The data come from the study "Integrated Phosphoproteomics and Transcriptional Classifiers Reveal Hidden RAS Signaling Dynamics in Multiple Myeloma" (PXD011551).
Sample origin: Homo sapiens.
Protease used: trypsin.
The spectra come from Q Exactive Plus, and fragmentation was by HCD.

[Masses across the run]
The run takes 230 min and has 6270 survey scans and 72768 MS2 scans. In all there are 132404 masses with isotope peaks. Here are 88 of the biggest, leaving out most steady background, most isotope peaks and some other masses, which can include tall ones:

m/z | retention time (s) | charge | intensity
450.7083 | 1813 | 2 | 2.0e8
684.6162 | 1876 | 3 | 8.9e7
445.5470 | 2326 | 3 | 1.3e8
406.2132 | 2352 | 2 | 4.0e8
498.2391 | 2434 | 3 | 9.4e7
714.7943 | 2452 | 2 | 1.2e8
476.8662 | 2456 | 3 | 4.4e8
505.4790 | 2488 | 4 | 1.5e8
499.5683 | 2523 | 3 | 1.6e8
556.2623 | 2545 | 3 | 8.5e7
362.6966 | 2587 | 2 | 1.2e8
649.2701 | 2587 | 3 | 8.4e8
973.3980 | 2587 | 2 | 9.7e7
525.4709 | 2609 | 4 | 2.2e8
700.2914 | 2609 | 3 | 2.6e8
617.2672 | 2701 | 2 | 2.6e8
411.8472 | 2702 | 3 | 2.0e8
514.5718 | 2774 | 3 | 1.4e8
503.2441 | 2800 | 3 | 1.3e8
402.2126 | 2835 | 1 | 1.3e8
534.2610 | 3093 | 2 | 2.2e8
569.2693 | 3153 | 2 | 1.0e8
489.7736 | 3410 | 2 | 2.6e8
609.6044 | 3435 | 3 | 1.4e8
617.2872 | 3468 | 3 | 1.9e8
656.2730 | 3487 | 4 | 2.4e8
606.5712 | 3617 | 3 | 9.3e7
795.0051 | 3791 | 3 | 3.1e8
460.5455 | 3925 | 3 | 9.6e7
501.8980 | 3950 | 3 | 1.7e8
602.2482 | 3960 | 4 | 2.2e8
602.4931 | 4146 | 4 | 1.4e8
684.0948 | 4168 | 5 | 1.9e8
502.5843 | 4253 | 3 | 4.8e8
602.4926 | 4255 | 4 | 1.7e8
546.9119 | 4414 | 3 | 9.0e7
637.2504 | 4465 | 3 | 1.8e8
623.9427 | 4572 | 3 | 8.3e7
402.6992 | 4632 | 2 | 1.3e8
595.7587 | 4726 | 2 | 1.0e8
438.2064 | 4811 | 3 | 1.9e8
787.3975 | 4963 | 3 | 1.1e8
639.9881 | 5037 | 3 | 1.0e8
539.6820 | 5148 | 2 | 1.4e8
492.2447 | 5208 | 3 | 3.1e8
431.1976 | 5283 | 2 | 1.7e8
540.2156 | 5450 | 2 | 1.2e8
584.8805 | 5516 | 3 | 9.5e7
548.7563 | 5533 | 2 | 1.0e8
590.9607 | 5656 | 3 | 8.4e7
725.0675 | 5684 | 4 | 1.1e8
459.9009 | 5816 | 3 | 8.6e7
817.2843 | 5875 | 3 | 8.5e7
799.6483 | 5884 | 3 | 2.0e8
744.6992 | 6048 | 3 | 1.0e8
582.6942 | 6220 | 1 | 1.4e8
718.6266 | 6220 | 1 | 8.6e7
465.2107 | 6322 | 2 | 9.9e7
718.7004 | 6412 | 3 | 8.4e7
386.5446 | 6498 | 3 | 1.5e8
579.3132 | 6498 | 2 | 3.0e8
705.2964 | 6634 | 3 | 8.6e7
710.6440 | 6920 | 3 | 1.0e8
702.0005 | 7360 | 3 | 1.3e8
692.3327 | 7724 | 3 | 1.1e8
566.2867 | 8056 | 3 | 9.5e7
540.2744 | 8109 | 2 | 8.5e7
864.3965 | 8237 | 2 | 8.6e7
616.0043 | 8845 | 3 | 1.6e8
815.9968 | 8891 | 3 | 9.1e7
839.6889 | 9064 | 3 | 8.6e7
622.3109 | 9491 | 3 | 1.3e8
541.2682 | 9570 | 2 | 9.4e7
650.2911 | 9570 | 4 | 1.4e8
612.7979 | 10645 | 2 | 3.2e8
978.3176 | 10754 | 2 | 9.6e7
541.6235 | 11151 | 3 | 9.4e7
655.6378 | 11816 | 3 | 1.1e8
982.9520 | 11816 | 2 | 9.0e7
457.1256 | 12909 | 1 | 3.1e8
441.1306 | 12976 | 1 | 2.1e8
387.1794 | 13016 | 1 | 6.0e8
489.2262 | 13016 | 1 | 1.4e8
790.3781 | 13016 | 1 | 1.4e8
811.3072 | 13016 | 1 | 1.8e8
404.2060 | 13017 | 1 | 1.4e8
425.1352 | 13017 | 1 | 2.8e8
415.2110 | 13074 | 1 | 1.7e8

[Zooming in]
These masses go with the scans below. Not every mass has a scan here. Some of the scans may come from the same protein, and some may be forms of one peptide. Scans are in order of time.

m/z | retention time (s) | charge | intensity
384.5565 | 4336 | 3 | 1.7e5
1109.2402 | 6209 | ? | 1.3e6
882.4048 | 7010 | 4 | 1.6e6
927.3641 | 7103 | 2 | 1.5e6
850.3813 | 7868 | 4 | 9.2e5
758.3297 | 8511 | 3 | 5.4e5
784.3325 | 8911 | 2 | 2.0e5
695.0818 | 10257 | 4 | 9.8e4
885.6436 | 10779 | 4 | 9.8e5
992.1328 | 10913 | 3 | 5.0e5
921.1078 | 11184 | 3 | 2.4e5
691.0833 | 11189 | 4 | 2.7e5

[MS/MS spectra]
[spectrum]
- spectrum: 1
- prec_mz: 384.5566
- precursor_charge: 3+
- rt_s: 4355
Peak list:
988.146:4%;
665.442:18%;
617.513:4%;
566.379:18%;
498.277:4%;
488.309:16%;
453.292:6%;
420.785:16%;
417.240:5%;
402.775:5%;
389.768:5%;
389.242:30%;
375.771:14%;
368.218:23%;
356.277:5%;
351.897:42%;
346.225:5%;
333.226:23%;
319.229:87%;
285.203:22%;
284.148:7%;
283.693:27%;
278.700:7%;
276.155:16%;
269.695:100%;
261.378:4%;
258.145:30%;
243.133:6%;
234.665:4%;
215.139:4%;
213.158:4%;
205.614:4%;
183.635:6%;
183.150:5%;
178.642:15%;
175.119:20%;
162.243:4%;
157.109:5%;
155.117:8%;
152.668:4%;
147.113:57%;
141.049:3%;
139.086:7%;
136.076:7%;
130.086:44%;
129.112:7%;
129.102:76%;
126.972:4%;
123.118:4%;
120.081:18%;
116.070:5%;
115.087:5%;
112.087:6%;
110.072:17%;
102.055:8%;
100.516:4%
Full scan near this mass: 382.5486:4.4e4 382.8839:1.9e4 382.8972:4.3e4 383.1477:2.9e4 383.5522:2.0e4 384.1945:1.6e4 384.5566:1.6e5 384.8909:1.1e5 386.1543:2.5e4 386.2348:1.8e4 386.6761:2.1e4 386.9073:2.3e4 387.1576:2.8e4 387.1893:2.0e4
Match: RKVS(ph)LVLEK, 0.99
Source protein: Cingulin (CGN, Q9P2M7)
Peak annotations:
102.055: imm(E)
112.087: imm(R-NH3)
129.102: y1-H2O+
129.112: a1+
130.086: y1-NH3+
147.113: y1+
183.635: b3-H2O++
213.158: internal LV
215.139: internal LE-CO
243.133: internal LE
258.145: y2-H2O+
276.155: y2+
283.693: b5-H3PO4++
285.203: b2+
333.226: b6-H3PO4++
351.897: parent-H3PO4+++
356.277: a3+
389.242: y3+
389.768: b7-H3PO4++
453.292: b4-H3PO4+
488.309: y4+
498.277: y8++
566.379: b5-H3PO4+
665.442: b6-H3PO4+

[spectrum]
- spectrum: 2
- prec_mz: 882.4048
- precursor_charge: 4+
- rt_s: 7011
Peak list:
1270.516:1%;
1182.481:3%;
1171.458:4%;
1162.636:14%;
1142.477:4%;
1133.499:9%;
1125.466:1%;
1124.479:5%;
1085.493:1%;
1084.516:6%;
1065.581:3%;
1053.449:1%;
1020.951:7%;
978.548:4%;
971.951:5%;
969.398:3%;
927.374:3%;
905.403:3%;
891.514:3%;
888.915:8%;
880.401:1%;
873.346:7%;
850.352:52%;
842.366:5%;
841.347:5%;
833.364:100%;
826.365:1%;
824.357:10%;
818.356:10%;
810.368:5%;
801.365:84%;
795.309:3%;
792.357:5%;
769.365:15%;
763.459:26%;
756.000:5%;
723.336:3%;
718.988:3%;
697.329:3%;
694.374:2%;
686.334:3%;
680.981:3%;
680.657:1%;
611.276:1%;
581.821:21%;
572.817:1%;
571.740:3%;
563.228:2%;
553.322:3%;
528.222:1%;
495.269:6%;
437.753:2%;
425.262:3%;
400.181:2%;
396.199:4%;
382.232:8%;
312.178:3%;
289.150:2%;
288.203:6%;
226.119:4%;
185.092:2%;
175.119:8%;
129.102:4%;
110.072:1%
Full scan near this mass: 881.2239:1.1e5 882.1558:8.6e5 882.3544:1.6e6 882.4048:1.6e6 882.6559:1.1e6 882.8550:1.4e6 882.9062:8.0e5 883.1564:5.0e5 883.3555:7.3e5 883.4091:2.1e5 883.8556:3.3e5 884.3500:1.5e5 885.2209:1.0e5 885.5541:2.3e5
Match: KEESHSNDQSPQIRAS(ph)PS(ph)PQPSSQPLQIHR at M+1, 0.95
Source protein: Echinoderm microtubule-associated protein-like 4 (EML4, Q9HC35)
Peak annotations:
110.072: imm(H)
175.119: y1+
185.092: b3-H2O++
312.178: y2+
382.232: y6++
400.181: internal QPSS
425.262: y3+
437.753: y7-NH3++
528.222: b9++
553.322: y4+
563.228: b10-NH3++
571.740: b10++
572.817: y10-H2O++
581.821: y10++
611.276: b5+
694.374: y12++
763.459: y6+
769.365: y13-NH3++
810.368: b14-NH3++
888.915: b16-H3PO4++
891.514: y7+
927.374: b8+
978.548: y8+
1020.951: b18-H3PO4++
1065.581: y9+
1133.499: b20-H3PO4++
1142.477: b10+
1162.636: y10+
1182.481: b20++

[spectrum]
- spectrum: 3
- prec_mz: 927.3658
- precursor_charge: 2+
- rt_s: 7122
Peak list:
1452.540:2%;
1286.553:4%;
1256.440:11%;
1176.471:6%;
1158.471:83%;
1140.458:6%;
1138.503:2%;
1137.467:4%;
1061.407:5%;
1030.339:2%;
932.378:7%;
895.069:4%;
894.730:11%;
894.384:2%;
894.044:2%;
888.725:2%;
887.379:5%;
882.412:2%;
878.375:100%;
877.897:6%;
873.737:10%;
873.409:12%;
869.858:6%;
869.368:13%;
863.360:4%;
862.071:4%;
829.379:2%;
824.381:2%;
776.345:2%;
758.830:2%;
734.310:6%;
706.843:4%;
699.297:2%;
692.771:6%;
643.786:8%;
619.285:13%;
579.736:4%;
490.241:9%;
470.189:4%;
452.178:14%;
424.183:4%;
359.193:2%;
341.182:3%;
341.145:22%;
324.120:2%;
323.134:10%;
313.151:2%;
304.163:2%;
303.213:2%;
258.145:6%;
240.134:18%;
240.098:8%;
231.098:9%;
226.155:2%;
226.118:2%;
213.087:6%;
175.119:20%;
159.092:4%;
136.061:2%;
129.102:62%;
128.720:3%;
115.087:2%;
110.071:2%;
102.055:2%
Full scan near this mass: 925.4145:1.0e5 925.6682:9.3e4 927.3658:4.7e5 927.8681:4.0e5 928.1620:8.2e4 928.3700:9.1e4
Match: (pyro)-QQTEKPES(ph)EDEWER, 0.99
Source protein: Pre-mRNA-splicing factor ATP-dependent RNA helicase DHX16 (DHX16, O60231)
Peak annotations:
102.055: imm(E)
159.092: imm(W)
175.119: y1+
213.087: internal TE-H2O
226.155: internal KP
231.098: internal TE
240.098: b2+
240.134: internal EK-H2O
258.145: internal EK
304.163: y2+
313.151: a3+
323.134: b3-H2O+
324.120: b3-NH3+
341.145: b3+
341.182: internal TEK-H2O
359.193: internal TEK
452.178: b4-H2O+
470.189: b4+
490.241: y3+
579.736: y9-H3PO4++
619.285: y4+
643.786: y10-H3PO4++
692.771: y10++
734.310: y5+
758.830: y12-H3PO4++
824.381: b7+
863.360: y6+
878.375: parent-H3PO4++
932.378: y7-H3PO4+
1061.407: y8-H3PO4+
1137.467: b10-H3PO4+
1158.471: y9-H3PO4+
1256.440: y9+
1286.553: y10-H3PO4+

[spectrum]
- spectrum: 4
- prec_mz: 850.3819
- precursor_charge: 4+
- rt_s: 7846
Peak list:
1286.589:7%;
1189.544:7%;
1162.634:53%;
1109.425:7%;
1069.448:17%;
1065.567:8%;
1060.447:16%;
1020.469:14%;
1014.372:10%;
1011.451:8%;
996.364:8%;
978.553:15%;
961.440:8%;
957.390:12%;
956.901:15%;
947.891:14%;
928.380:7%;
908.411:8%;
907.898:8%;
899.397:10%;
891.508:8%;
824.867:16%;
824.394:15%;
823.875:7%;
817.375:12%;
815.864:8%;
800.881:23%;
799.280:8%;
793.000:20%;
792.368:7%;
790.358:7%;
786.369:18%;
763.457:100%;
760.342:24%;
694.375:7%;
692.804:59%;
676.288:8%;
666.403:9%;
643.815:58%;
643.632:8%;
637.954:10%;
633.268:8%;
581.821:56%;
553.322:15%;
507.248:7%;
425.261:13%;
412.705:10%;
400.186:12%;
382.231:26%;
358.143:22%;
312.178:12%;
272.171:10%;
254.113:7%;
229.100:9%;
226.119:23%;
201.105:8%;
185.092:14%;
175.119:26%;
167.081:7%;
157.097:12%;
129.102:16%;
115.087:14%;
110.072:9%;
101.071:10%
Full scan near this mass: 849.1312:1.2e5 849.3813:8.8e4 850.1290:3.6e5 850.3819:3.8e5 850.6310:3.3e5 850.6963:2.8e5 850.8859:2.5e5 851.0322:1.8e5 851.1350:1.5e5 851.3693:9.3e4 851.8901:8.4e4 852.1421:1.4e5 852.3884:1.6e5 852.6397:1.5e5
Match: EESHSNDQSPQIRAS(ph)PS(ph)PQPSSQPLQIHR at M+1, 0.90; or EESHSNDQS(ph)PQIRASPS(ph)PQPSSQPLQIHR at M+1, 0.05
Source protein: Echinoderm microtubule-associated protein-like 4 (EML4, Q9HC35)
Peak annotations (first sequence):
101.071: imm(Q)
110.072: imm(H)
157.097: internal SP-CO
167.081: internal SP-H2O
175.119: y1+
185.092: internal SP
226.119: internal PQ
312.178: y2+
382.231: y6++
400.186: internal QPSS
425.261: y3+
553.322: y4+
581.821: y10++
666.403: y5+
694.375: y12++
763.457: y6+
790.358: b14++
799.280: b7+
824.394: y21+++
824.867: b15-H3PO4++
891.508: y7+
956.901: b17-H3PO4++
978.553: y8+
996.364: b9-H2O+
1014.372: b9+
1065.567: y9+
1069.448: b19-H3PO4++
1109.425: b19-H2O++
1162.634: y10+

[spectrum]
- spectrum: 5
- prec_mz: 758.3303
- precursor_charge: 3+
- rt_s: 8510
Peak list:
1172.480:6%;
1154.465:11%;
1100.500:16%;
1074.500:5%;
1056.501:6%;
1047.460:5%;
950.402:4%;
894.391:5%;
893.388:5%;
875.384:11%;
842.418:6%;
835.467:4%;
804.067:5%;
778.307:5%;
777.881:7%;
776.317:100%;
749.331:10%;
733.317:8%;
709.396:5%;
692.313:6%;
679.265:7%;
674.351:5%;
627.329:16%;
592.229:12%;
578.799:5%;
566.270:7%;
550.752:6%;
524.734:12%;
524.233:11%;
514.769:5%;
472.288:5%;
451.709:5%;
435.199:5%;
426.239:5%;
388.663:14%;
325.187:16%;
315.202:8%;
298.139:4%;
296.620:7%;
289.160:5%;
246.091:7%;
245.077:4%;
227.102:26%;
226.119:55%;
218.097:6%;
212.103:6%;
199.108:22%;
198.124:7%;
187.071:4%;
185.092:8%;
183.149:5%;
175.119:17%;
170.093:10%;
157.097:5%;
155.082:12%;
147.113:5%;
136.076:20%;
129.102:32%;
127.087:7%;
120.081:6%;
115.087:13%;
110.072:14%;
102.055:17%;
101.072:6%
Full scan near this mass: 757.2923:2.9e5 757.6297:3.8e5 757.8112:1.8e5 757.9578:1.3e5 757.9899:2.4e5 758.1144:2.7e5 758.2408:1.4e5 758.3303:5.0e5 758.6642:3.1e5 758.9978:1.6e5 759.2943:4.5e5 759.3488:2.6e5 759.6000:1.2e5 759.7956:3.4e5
Match: N(deam)HLSPQQGGAT(ph)PQVPSPC(cam)C(cam)R at M+1, 0.80; or NHLSPQQ(deam)GGAT(ph)PQVPSPC(cam)C(cam)R at M+1, 0.05
Source protein: Sentrin-specific protease 3 (SENP3, Q9H4L4)
Peak annotations (first sequence):
101.072: imm(Q)
110.072: imm(H)
175.119: y1+
296.620: y4++
325.187: internal PQV
388.663: y6++
435.199: b4-H2O+
451.709: b9-H2O++
550.752: y9++
592.229: y4+
679.265: y5+
776.317: y6+
875.384: y7+
1074.500: b11-H3PO4+
1100.500: y9+
1154.465: b11-H2O+
1172.480: b11+

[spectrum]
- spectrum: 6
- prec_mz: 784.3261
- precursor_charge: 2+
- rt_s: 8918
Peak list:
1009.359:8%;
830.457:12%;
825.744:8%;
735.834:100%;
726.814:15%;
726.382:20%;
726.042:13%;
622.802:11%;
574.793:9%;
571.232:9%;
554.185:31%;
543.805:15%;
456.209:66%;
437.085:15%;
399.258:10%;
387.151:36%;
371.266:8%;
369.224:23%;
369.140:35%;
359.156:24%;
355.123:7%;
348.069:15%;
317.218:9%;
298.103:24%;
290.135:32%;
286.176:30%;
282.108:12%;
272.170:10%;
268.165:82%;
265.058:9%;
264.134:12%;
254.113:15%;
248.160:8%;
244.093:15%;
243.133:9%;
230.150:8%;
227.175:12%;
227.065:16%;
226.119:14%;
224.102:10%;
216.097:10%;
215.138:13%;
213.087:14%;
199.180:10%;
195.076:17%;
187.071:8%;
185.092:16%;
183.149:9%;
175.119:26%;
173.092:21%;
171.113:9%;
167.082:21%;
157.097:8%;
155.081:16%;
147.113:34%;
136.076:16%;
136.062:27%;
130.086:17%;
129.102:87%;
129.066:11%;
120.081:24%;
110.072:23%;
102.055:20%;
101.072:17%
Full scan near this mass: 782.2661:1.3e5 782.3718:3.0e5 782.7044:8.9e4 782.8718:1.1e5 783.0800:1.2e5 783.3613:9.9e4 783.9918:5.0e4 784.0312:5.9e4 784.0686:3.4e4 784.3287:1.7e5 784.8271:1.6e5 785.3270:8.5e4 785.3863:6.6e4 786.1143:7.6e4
Match: ATLLEDQQDPS(ph)PSS, 0.85; or ATLLEDQQDPSPSS(ph), 0.05
Source protein: Echinoderm microtubule-associated protein-like 4 (EML4, Q9HC35)
Peak annotations (first sequence):
101.072: imm(Q)
102.055: imm(E)
155.081: b2-H2O+
173.092: b2+
268.165: b3-H2O+
286.176: b3+
290.135: y3+
359.156: y4-H3PO4+
371.266: a4+
399.258: b4+
456.209: y5-H3PO4+
554.185: y5+
571.232: y6-H3PO4+

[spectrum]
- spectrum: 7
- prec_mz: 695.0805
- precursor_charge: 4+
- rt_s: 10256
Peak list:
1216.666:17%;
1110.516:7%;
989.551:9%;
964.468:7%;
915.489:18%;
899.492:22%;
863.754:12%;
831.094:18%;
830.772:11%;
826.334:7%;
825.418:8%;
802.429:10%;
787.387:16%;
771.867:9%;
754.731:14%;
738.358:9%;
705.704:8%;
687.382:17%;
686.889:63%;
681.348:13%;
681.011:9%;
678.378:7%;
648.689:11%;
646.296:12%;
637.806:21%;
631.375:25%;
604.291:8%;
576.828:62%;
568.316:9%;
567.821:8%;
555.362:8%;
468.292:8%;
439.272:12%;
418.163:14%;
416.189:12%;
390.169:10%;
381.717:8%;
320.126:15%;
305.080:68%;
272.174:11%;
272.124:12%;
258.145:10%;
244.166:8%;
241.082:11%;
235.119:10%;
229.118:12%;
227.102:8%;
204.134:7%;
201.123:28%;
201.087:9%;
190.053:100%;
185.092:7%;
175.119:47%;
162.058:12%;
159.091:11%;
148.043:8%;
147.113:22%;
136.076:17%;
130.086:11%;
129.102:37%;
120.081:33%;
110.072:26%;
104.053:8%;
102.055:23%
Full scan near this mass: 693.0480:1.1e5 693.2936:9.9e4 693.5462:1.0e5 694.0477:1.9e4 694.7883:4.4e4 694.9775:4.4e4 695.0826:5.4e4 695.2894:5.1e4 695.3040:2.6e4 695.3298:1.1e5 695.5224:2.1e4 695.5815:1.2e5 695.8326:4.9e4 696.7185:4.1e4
Match: (ac)-M(ox)DLFGDLPEPERS(ph)PRPAAGKEAQK, 0.90
Source protein: Integrin-linked kinase-associated serine/threonine phosphatase 2C (ILKAP, Q9H0C8)
Peak annotations:
102.055: imm(E)
104.053: imm(M)
120.081: imm(F)
129.102: y1-H2O+
130.086: y1-NH3+
147.113: y1+
162.058: a1+
190.053: b1+
201.087: internal EA
201.123: internal DL-CO
227.102: internal PE
229.118: internal DL
241.082: b2-CH4SO+
258.145: y2-NH3+
305.080: b2+
320.126: internal FGD
390.169: a3+
418.163: b3+
567.821: y11-H2O++
568.316: y11-NH3++
576.828: y11++
681.011: y18+++
681.348: y18+++ isotope
738.358: y20+++
787.387: y21+++
899.492: y9+
915.489: y17-H3PO4++
964.468: y17++

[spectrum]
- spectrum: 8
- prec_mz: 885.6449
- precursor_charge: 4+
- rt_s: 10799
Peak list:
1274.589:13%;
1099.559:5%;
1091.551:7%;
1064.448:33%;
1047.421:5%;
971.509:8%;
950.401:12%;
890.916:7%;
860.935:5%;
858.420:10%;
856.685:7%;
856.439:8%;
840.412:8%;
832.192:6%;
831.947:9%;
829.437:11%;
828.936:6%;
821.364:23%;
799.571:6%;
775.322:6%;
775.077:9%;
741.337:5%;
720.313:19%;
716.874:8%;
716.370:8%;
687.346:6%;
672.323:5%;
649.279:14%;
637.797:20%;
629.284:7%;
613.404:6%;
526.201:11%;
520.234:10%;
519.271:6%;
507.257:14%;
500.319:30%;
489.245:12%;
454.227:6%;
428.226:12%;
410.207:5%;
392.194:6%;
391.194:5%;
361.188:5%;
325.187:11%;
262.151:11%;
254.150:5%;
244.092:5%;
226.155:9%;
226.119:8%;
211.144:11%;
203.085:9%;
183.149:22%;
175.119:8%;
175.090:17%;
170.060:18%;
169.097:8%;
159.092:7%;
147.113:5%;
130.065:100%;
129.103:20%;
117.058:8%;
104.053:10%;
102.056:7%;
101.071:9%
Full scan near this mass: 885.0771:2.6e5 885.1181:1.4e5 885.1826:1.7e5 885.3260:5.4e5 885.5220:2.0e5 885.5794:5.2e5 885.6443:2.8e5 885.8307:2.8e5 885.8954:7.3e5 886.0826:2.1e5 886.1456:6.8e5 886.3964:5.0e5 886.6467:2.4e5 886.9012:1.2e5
Match: APVSSTESVIQS(ph)NT(ph)PTPPPSQPLNETAEEESR, 0.55; or APVSSTESVIQSNT(ph)PT(ph)PPPSQPLNETAEEESR, 0.25; or APVSSTESVIQSNTPT(ph)PPPS(ph)QPLNETAEEESR, 0.10; or APVSSTESVIQS(ph)NTPT(ph)PPPSQPLNETAEEESR, 0.05
Source protein: Echinoderm microtubule-associated protein-like 4 (EML4, Q9HC35)
Peak annotations (first sequence):
101.071: imm(Q)
102.056: imm(E)
169.097: b2+
175.119: y1+
262.151: y2+
325.187: internal PLN
391.194: y3+
410.207: internal PPSQ
454.227: internal PLNE
507.257: internal PPPSQ
520.234: y4+
629.284: y11-NH3++
637.797: y11++
649.279: y5+
672.323: b7+
720.313: y6+
741.337: b8-H2O+
821.364: y7+
840.412: b9-H2O+
858.420: b9+
890.916: y16++
950.401: y8+
971.509: b10+
1047.421: y9-NH3+
1064.448: y9+
1099.559: b11+
1274.589: y11+

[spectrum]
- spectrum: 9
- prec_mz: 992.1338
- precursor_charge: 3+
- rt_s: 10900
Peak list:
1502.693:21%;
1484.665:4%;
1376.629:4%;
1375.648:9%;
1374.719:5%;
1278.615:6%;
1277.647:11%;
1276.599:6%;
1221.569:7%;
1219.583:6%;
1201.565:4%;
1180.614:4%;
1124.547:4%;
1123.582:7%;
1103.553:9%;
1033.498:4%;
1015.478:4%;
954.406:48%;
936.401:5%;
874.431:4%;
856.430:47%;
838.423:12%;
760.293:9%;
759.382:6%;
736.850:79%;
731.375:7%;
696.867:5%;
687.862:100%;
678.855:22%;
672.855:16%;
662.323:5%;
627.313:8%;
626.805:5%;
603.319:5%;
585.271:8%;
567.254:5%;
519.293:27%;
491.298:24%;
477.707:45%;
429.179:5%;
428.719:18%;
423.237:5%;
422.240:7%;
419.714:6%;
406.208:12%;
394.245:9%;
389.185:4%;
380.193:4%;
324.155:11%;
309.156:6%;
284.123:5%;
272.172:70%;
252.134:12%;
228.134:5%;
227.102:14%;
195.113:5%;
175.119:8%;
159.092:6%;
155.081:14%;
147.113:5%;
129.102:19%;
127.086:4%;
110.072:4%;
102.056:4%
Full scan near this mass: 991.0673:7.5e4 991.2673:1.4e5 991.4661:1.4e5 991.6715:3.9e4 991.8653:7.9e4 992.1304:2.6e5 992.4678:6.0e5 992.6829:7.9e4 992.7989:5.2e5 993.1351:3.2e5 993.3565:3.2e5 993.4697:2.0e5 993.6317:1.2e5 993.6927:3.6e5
Match: MKETIQGTGSWGPEPPGPGIPPAYSS(ph)PR, 0.90; or MKETIQGTGSWGPEPPGPGIPPAYS(ph)SPR, 0.10
Source protein: Sentrin-specific protease 3 (SENP3, Q9H4L4)
Peak annotations (first sequence):
102.056: imm(E)
127.086: internal GP-CO
155.081: internal GP
159.092: imm(W)
175.119: y1+
195.113: internal PP
227.102: internal PE
252.134: internal PPG
272.172: y2+
284.123: internal GPE
309.156: internal PGPG
324.155: internal PEP
380.193: y7-H3PO4++
389.185: b3+
406.208: internal PPGPG
422.240: internal PGPGI
428.719: y8-H3PO4++
429.179: y7++
477.707: y8++
519.293: internal PPGPGI
603.319: b5+
662.323: y6-H3PO4+
687.862: y14-H3PO4++
731.375: b6+
736.850: y14++
759.382: y7-H3PO4+
856.430: y8-H3PO4+
936.401: y8-H2O+
954.406: y8+
1015.478: b10-H2O+
1033.498: b10+
1123.582: y11-H3PO4+
1180.614: y12-H3PO4+
1201.565: b11-H2O+
1219.583: b11+
1221.569: y11+
1276.599: b12+
1374.719: y14-H3PO4+
1375.648: y13+
1502.693: b14+

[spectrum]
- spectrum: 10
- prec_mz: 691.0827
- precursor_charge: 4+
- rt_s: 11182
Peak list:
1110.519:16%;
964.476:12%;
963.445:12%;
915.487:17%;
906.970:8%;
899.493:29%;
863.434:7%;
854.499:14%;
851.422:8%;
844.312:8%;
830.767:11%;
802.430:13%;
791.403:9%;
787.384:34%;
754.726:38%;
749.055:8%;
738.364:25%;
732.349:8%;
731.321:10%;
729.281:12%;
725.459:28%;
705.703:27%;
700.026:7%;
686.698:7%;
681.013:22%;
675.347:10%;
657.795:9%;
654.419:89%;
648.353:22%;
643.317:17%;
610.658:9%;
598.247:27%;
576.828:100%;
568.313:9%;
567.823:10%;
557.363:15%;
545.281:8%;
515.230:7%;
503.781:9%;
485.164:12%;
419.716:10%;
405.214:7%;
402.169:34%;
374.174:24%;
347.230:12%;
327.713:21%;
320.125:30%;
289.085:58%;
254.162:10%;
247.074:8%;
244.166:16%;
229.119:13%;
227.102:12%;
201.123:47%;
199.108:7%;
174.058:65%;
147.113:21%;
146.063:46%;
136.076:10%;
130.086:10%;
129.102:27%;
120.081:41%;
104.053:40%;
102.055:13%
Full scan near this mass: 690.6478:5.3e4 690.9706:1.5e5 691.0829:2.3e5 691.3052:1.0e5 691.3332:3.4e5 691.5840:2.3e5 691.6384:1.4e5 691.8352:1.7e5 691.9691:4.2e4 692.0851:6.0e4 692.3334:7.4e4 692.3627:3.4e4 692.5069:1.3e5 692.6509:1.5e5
Relative to scan 7, this peptide measures about 15.99 Da lighter. The peaks in common include scan 7's y1+, y9+, y11++, y17++, y18+++ and y21+++. Shifted by that mass: that scan's b1+ to 174.058, b2+ to 289.085, b3+ to 402.169.
Match: (ac)-MDLFGDLPEPERS(ph)PRPAAGKEAQK, 0.90
Source protein: Integrin-linked kinase-associated serine/threonine phosphatase 2C (ILKAP, Q9H0C8)
Peak annotations:
102.055: imm(E)
104.053: imm(M)
120.081: imm(F)
129.102: y1-H2O+
130.086: y1-NH3+
146.063: a1+
147.113: y1+
174.058: b1+
199.108: internal PE-CO
201.123: internal DL-CO
227.102: internal PE
229.119: internal DL
254.162: internal PR
289.085: b2+
320.125: internal FGD
374.174: a3+
402.169: b3+
567.823: y11-H2O++
568.313: y11-NH3++
576.828: y11++
643.317: y17+++
681.013: y18+++
787.384: y21+++
851.422: y15++
899.493: y9+
915.487: y17-H3PO4++
964.476: y17++

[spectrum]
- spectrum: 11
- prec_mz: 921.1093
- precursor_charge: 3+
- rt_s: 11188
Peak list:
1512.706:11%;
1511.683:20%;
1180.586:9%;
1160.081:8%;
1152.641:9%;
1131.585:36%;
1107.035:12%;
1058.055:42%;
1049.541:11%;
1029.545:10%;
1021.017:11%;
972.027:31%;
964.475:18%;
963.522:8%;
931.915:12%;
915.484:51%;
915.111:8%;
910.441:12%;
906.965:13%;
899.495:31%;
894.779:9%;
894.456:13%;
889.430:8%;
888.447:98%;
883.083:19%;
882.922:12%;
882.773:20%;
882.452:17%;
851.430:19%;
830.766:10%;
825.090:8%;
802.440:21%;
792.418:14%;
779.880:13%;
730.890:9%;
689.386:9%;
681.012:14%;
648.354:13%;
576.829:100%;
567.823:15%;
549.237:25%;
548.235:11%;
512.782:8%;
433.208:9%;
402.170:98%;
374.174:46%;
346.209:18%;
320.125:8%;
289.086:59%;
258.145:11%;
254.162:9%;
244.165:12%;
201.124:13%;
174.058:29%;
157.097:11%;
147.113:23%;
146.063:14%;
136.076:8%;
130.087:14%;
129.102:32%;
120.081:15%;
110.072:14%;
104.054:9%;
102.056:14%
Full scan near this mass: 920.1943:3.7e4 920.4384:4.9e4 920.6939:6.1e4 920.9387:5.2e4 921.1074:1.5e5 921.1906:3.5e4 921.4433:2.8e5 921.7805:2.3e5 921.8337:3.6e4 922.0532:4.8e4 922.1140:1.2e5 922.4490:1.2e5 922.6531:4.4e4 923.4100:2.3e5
The same neutral mass as scan 10, in a different charge state and at about the same time. Recurring here: that scan's b1+, b2+, b3+, y1+, y9+, y11++, y15++ and y17++.
Match: (ac)-MDLFGDLPEPERS(ph)PRPAAGKEAQK, 0.99
Source protein: Integrin-linked kinase-associated serine/threonine phosphatase 2C (ILKAP, Q9H0C8)
Peak annotations:
102.056: imm(E)
104.054: imm(M)
120.081: imm(F)
129.102: y1-H2O+
130.087: y1-NH3+
146.063: a1+
147.113: y1+
174.058: b1+
254.162: internal PR
258.145: y2-NH3+
289.086: b2+
320.125: internal FGD
346.209: y3+
374.174: a3+
402.170: b3+
433.208: internal DLFG
549.237: b4+
567.823: y11-H2O++
576.829: y11++
689.386: y13-H3PO4++
802.440: y8+
851.430: y15++
882.922: b15-H3PO4++
888.447: parent-H3PO4+++
899.495: y9+
915.111: parent-H2O+++
915.484: y17-H3PO4++
931.915: b15++
964.475: y17++
972.027: y18-H3PO4++
1021.017: y18++
1029.545: y19-H3PO4++
1058.055: y20-H3PO4++
1107.035: y20++
1131.585: y21-H3PO4++
1152.641: y11+
1511.683: b13-H3PO4+

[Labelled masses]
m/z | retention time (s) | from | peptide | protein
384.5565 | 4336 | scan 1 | RKVS(ph)LVLEK | CGN
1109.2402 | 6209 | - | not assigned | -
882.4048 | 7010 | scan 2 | KEESHSNDQSPQIRAS(ph)PS(ph)PQPSSQPLQIHR at M+1 | EML4
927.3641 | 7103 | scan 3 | (pyro)-QQTEKPES(ph)EDEWER | DHX16
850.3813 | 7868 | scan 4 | EESHSNDQSPQIRAS(ph)PS(ph)PQPSSQPLQIHR at M+1 (site uncertain) | EML4
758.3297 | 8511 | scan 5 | N(deam)HLSPQQGGAT(ph)PQVPSPC(cam)C(cam)R at M+1 (uncertain) | SENP3
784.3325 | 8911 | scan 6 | ATLLEDQQDPS(ph)PSS (site uncertain) | EML4
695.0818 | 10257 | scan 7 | (ac)-M(ox)DLFGDLPEPERS(ph)PRPAAGKEAQK | ILKAP
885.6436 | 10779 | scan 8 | APVSSTESVIQS(ph)NT(ph)PTPPPSQPLNETAEEESR (site uncertain) | EML4
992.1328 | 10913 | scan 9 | MKETIQGTGSWGPEPPGPGIPPAYSS(ph)PR (site uncertain) | SENP3
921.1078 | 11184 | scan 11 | (ac)-MDLFGDLPEPERS(ph)PRPAAGKEAQK | ILKAP
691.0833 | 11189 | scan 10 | (ac)-MDLFGDLPEPERS(ph)PRPAAGKEAQK | ILKAP

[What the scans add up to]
- Scans 2, 4, 6 and 8: 4 peptides of Echinoderm microtubule-associated protein-like 4 (EML4, Q9HC35). These scans cover residues 129-158, 884-915 and 968-981 of its 981 residues.
- Scans 5 and 9: 2 peptides of Sentrin-specific protease 3 (SENP3, Q9H4L4). These scans cover residues 1-28 and 166-185 of its 574 residues.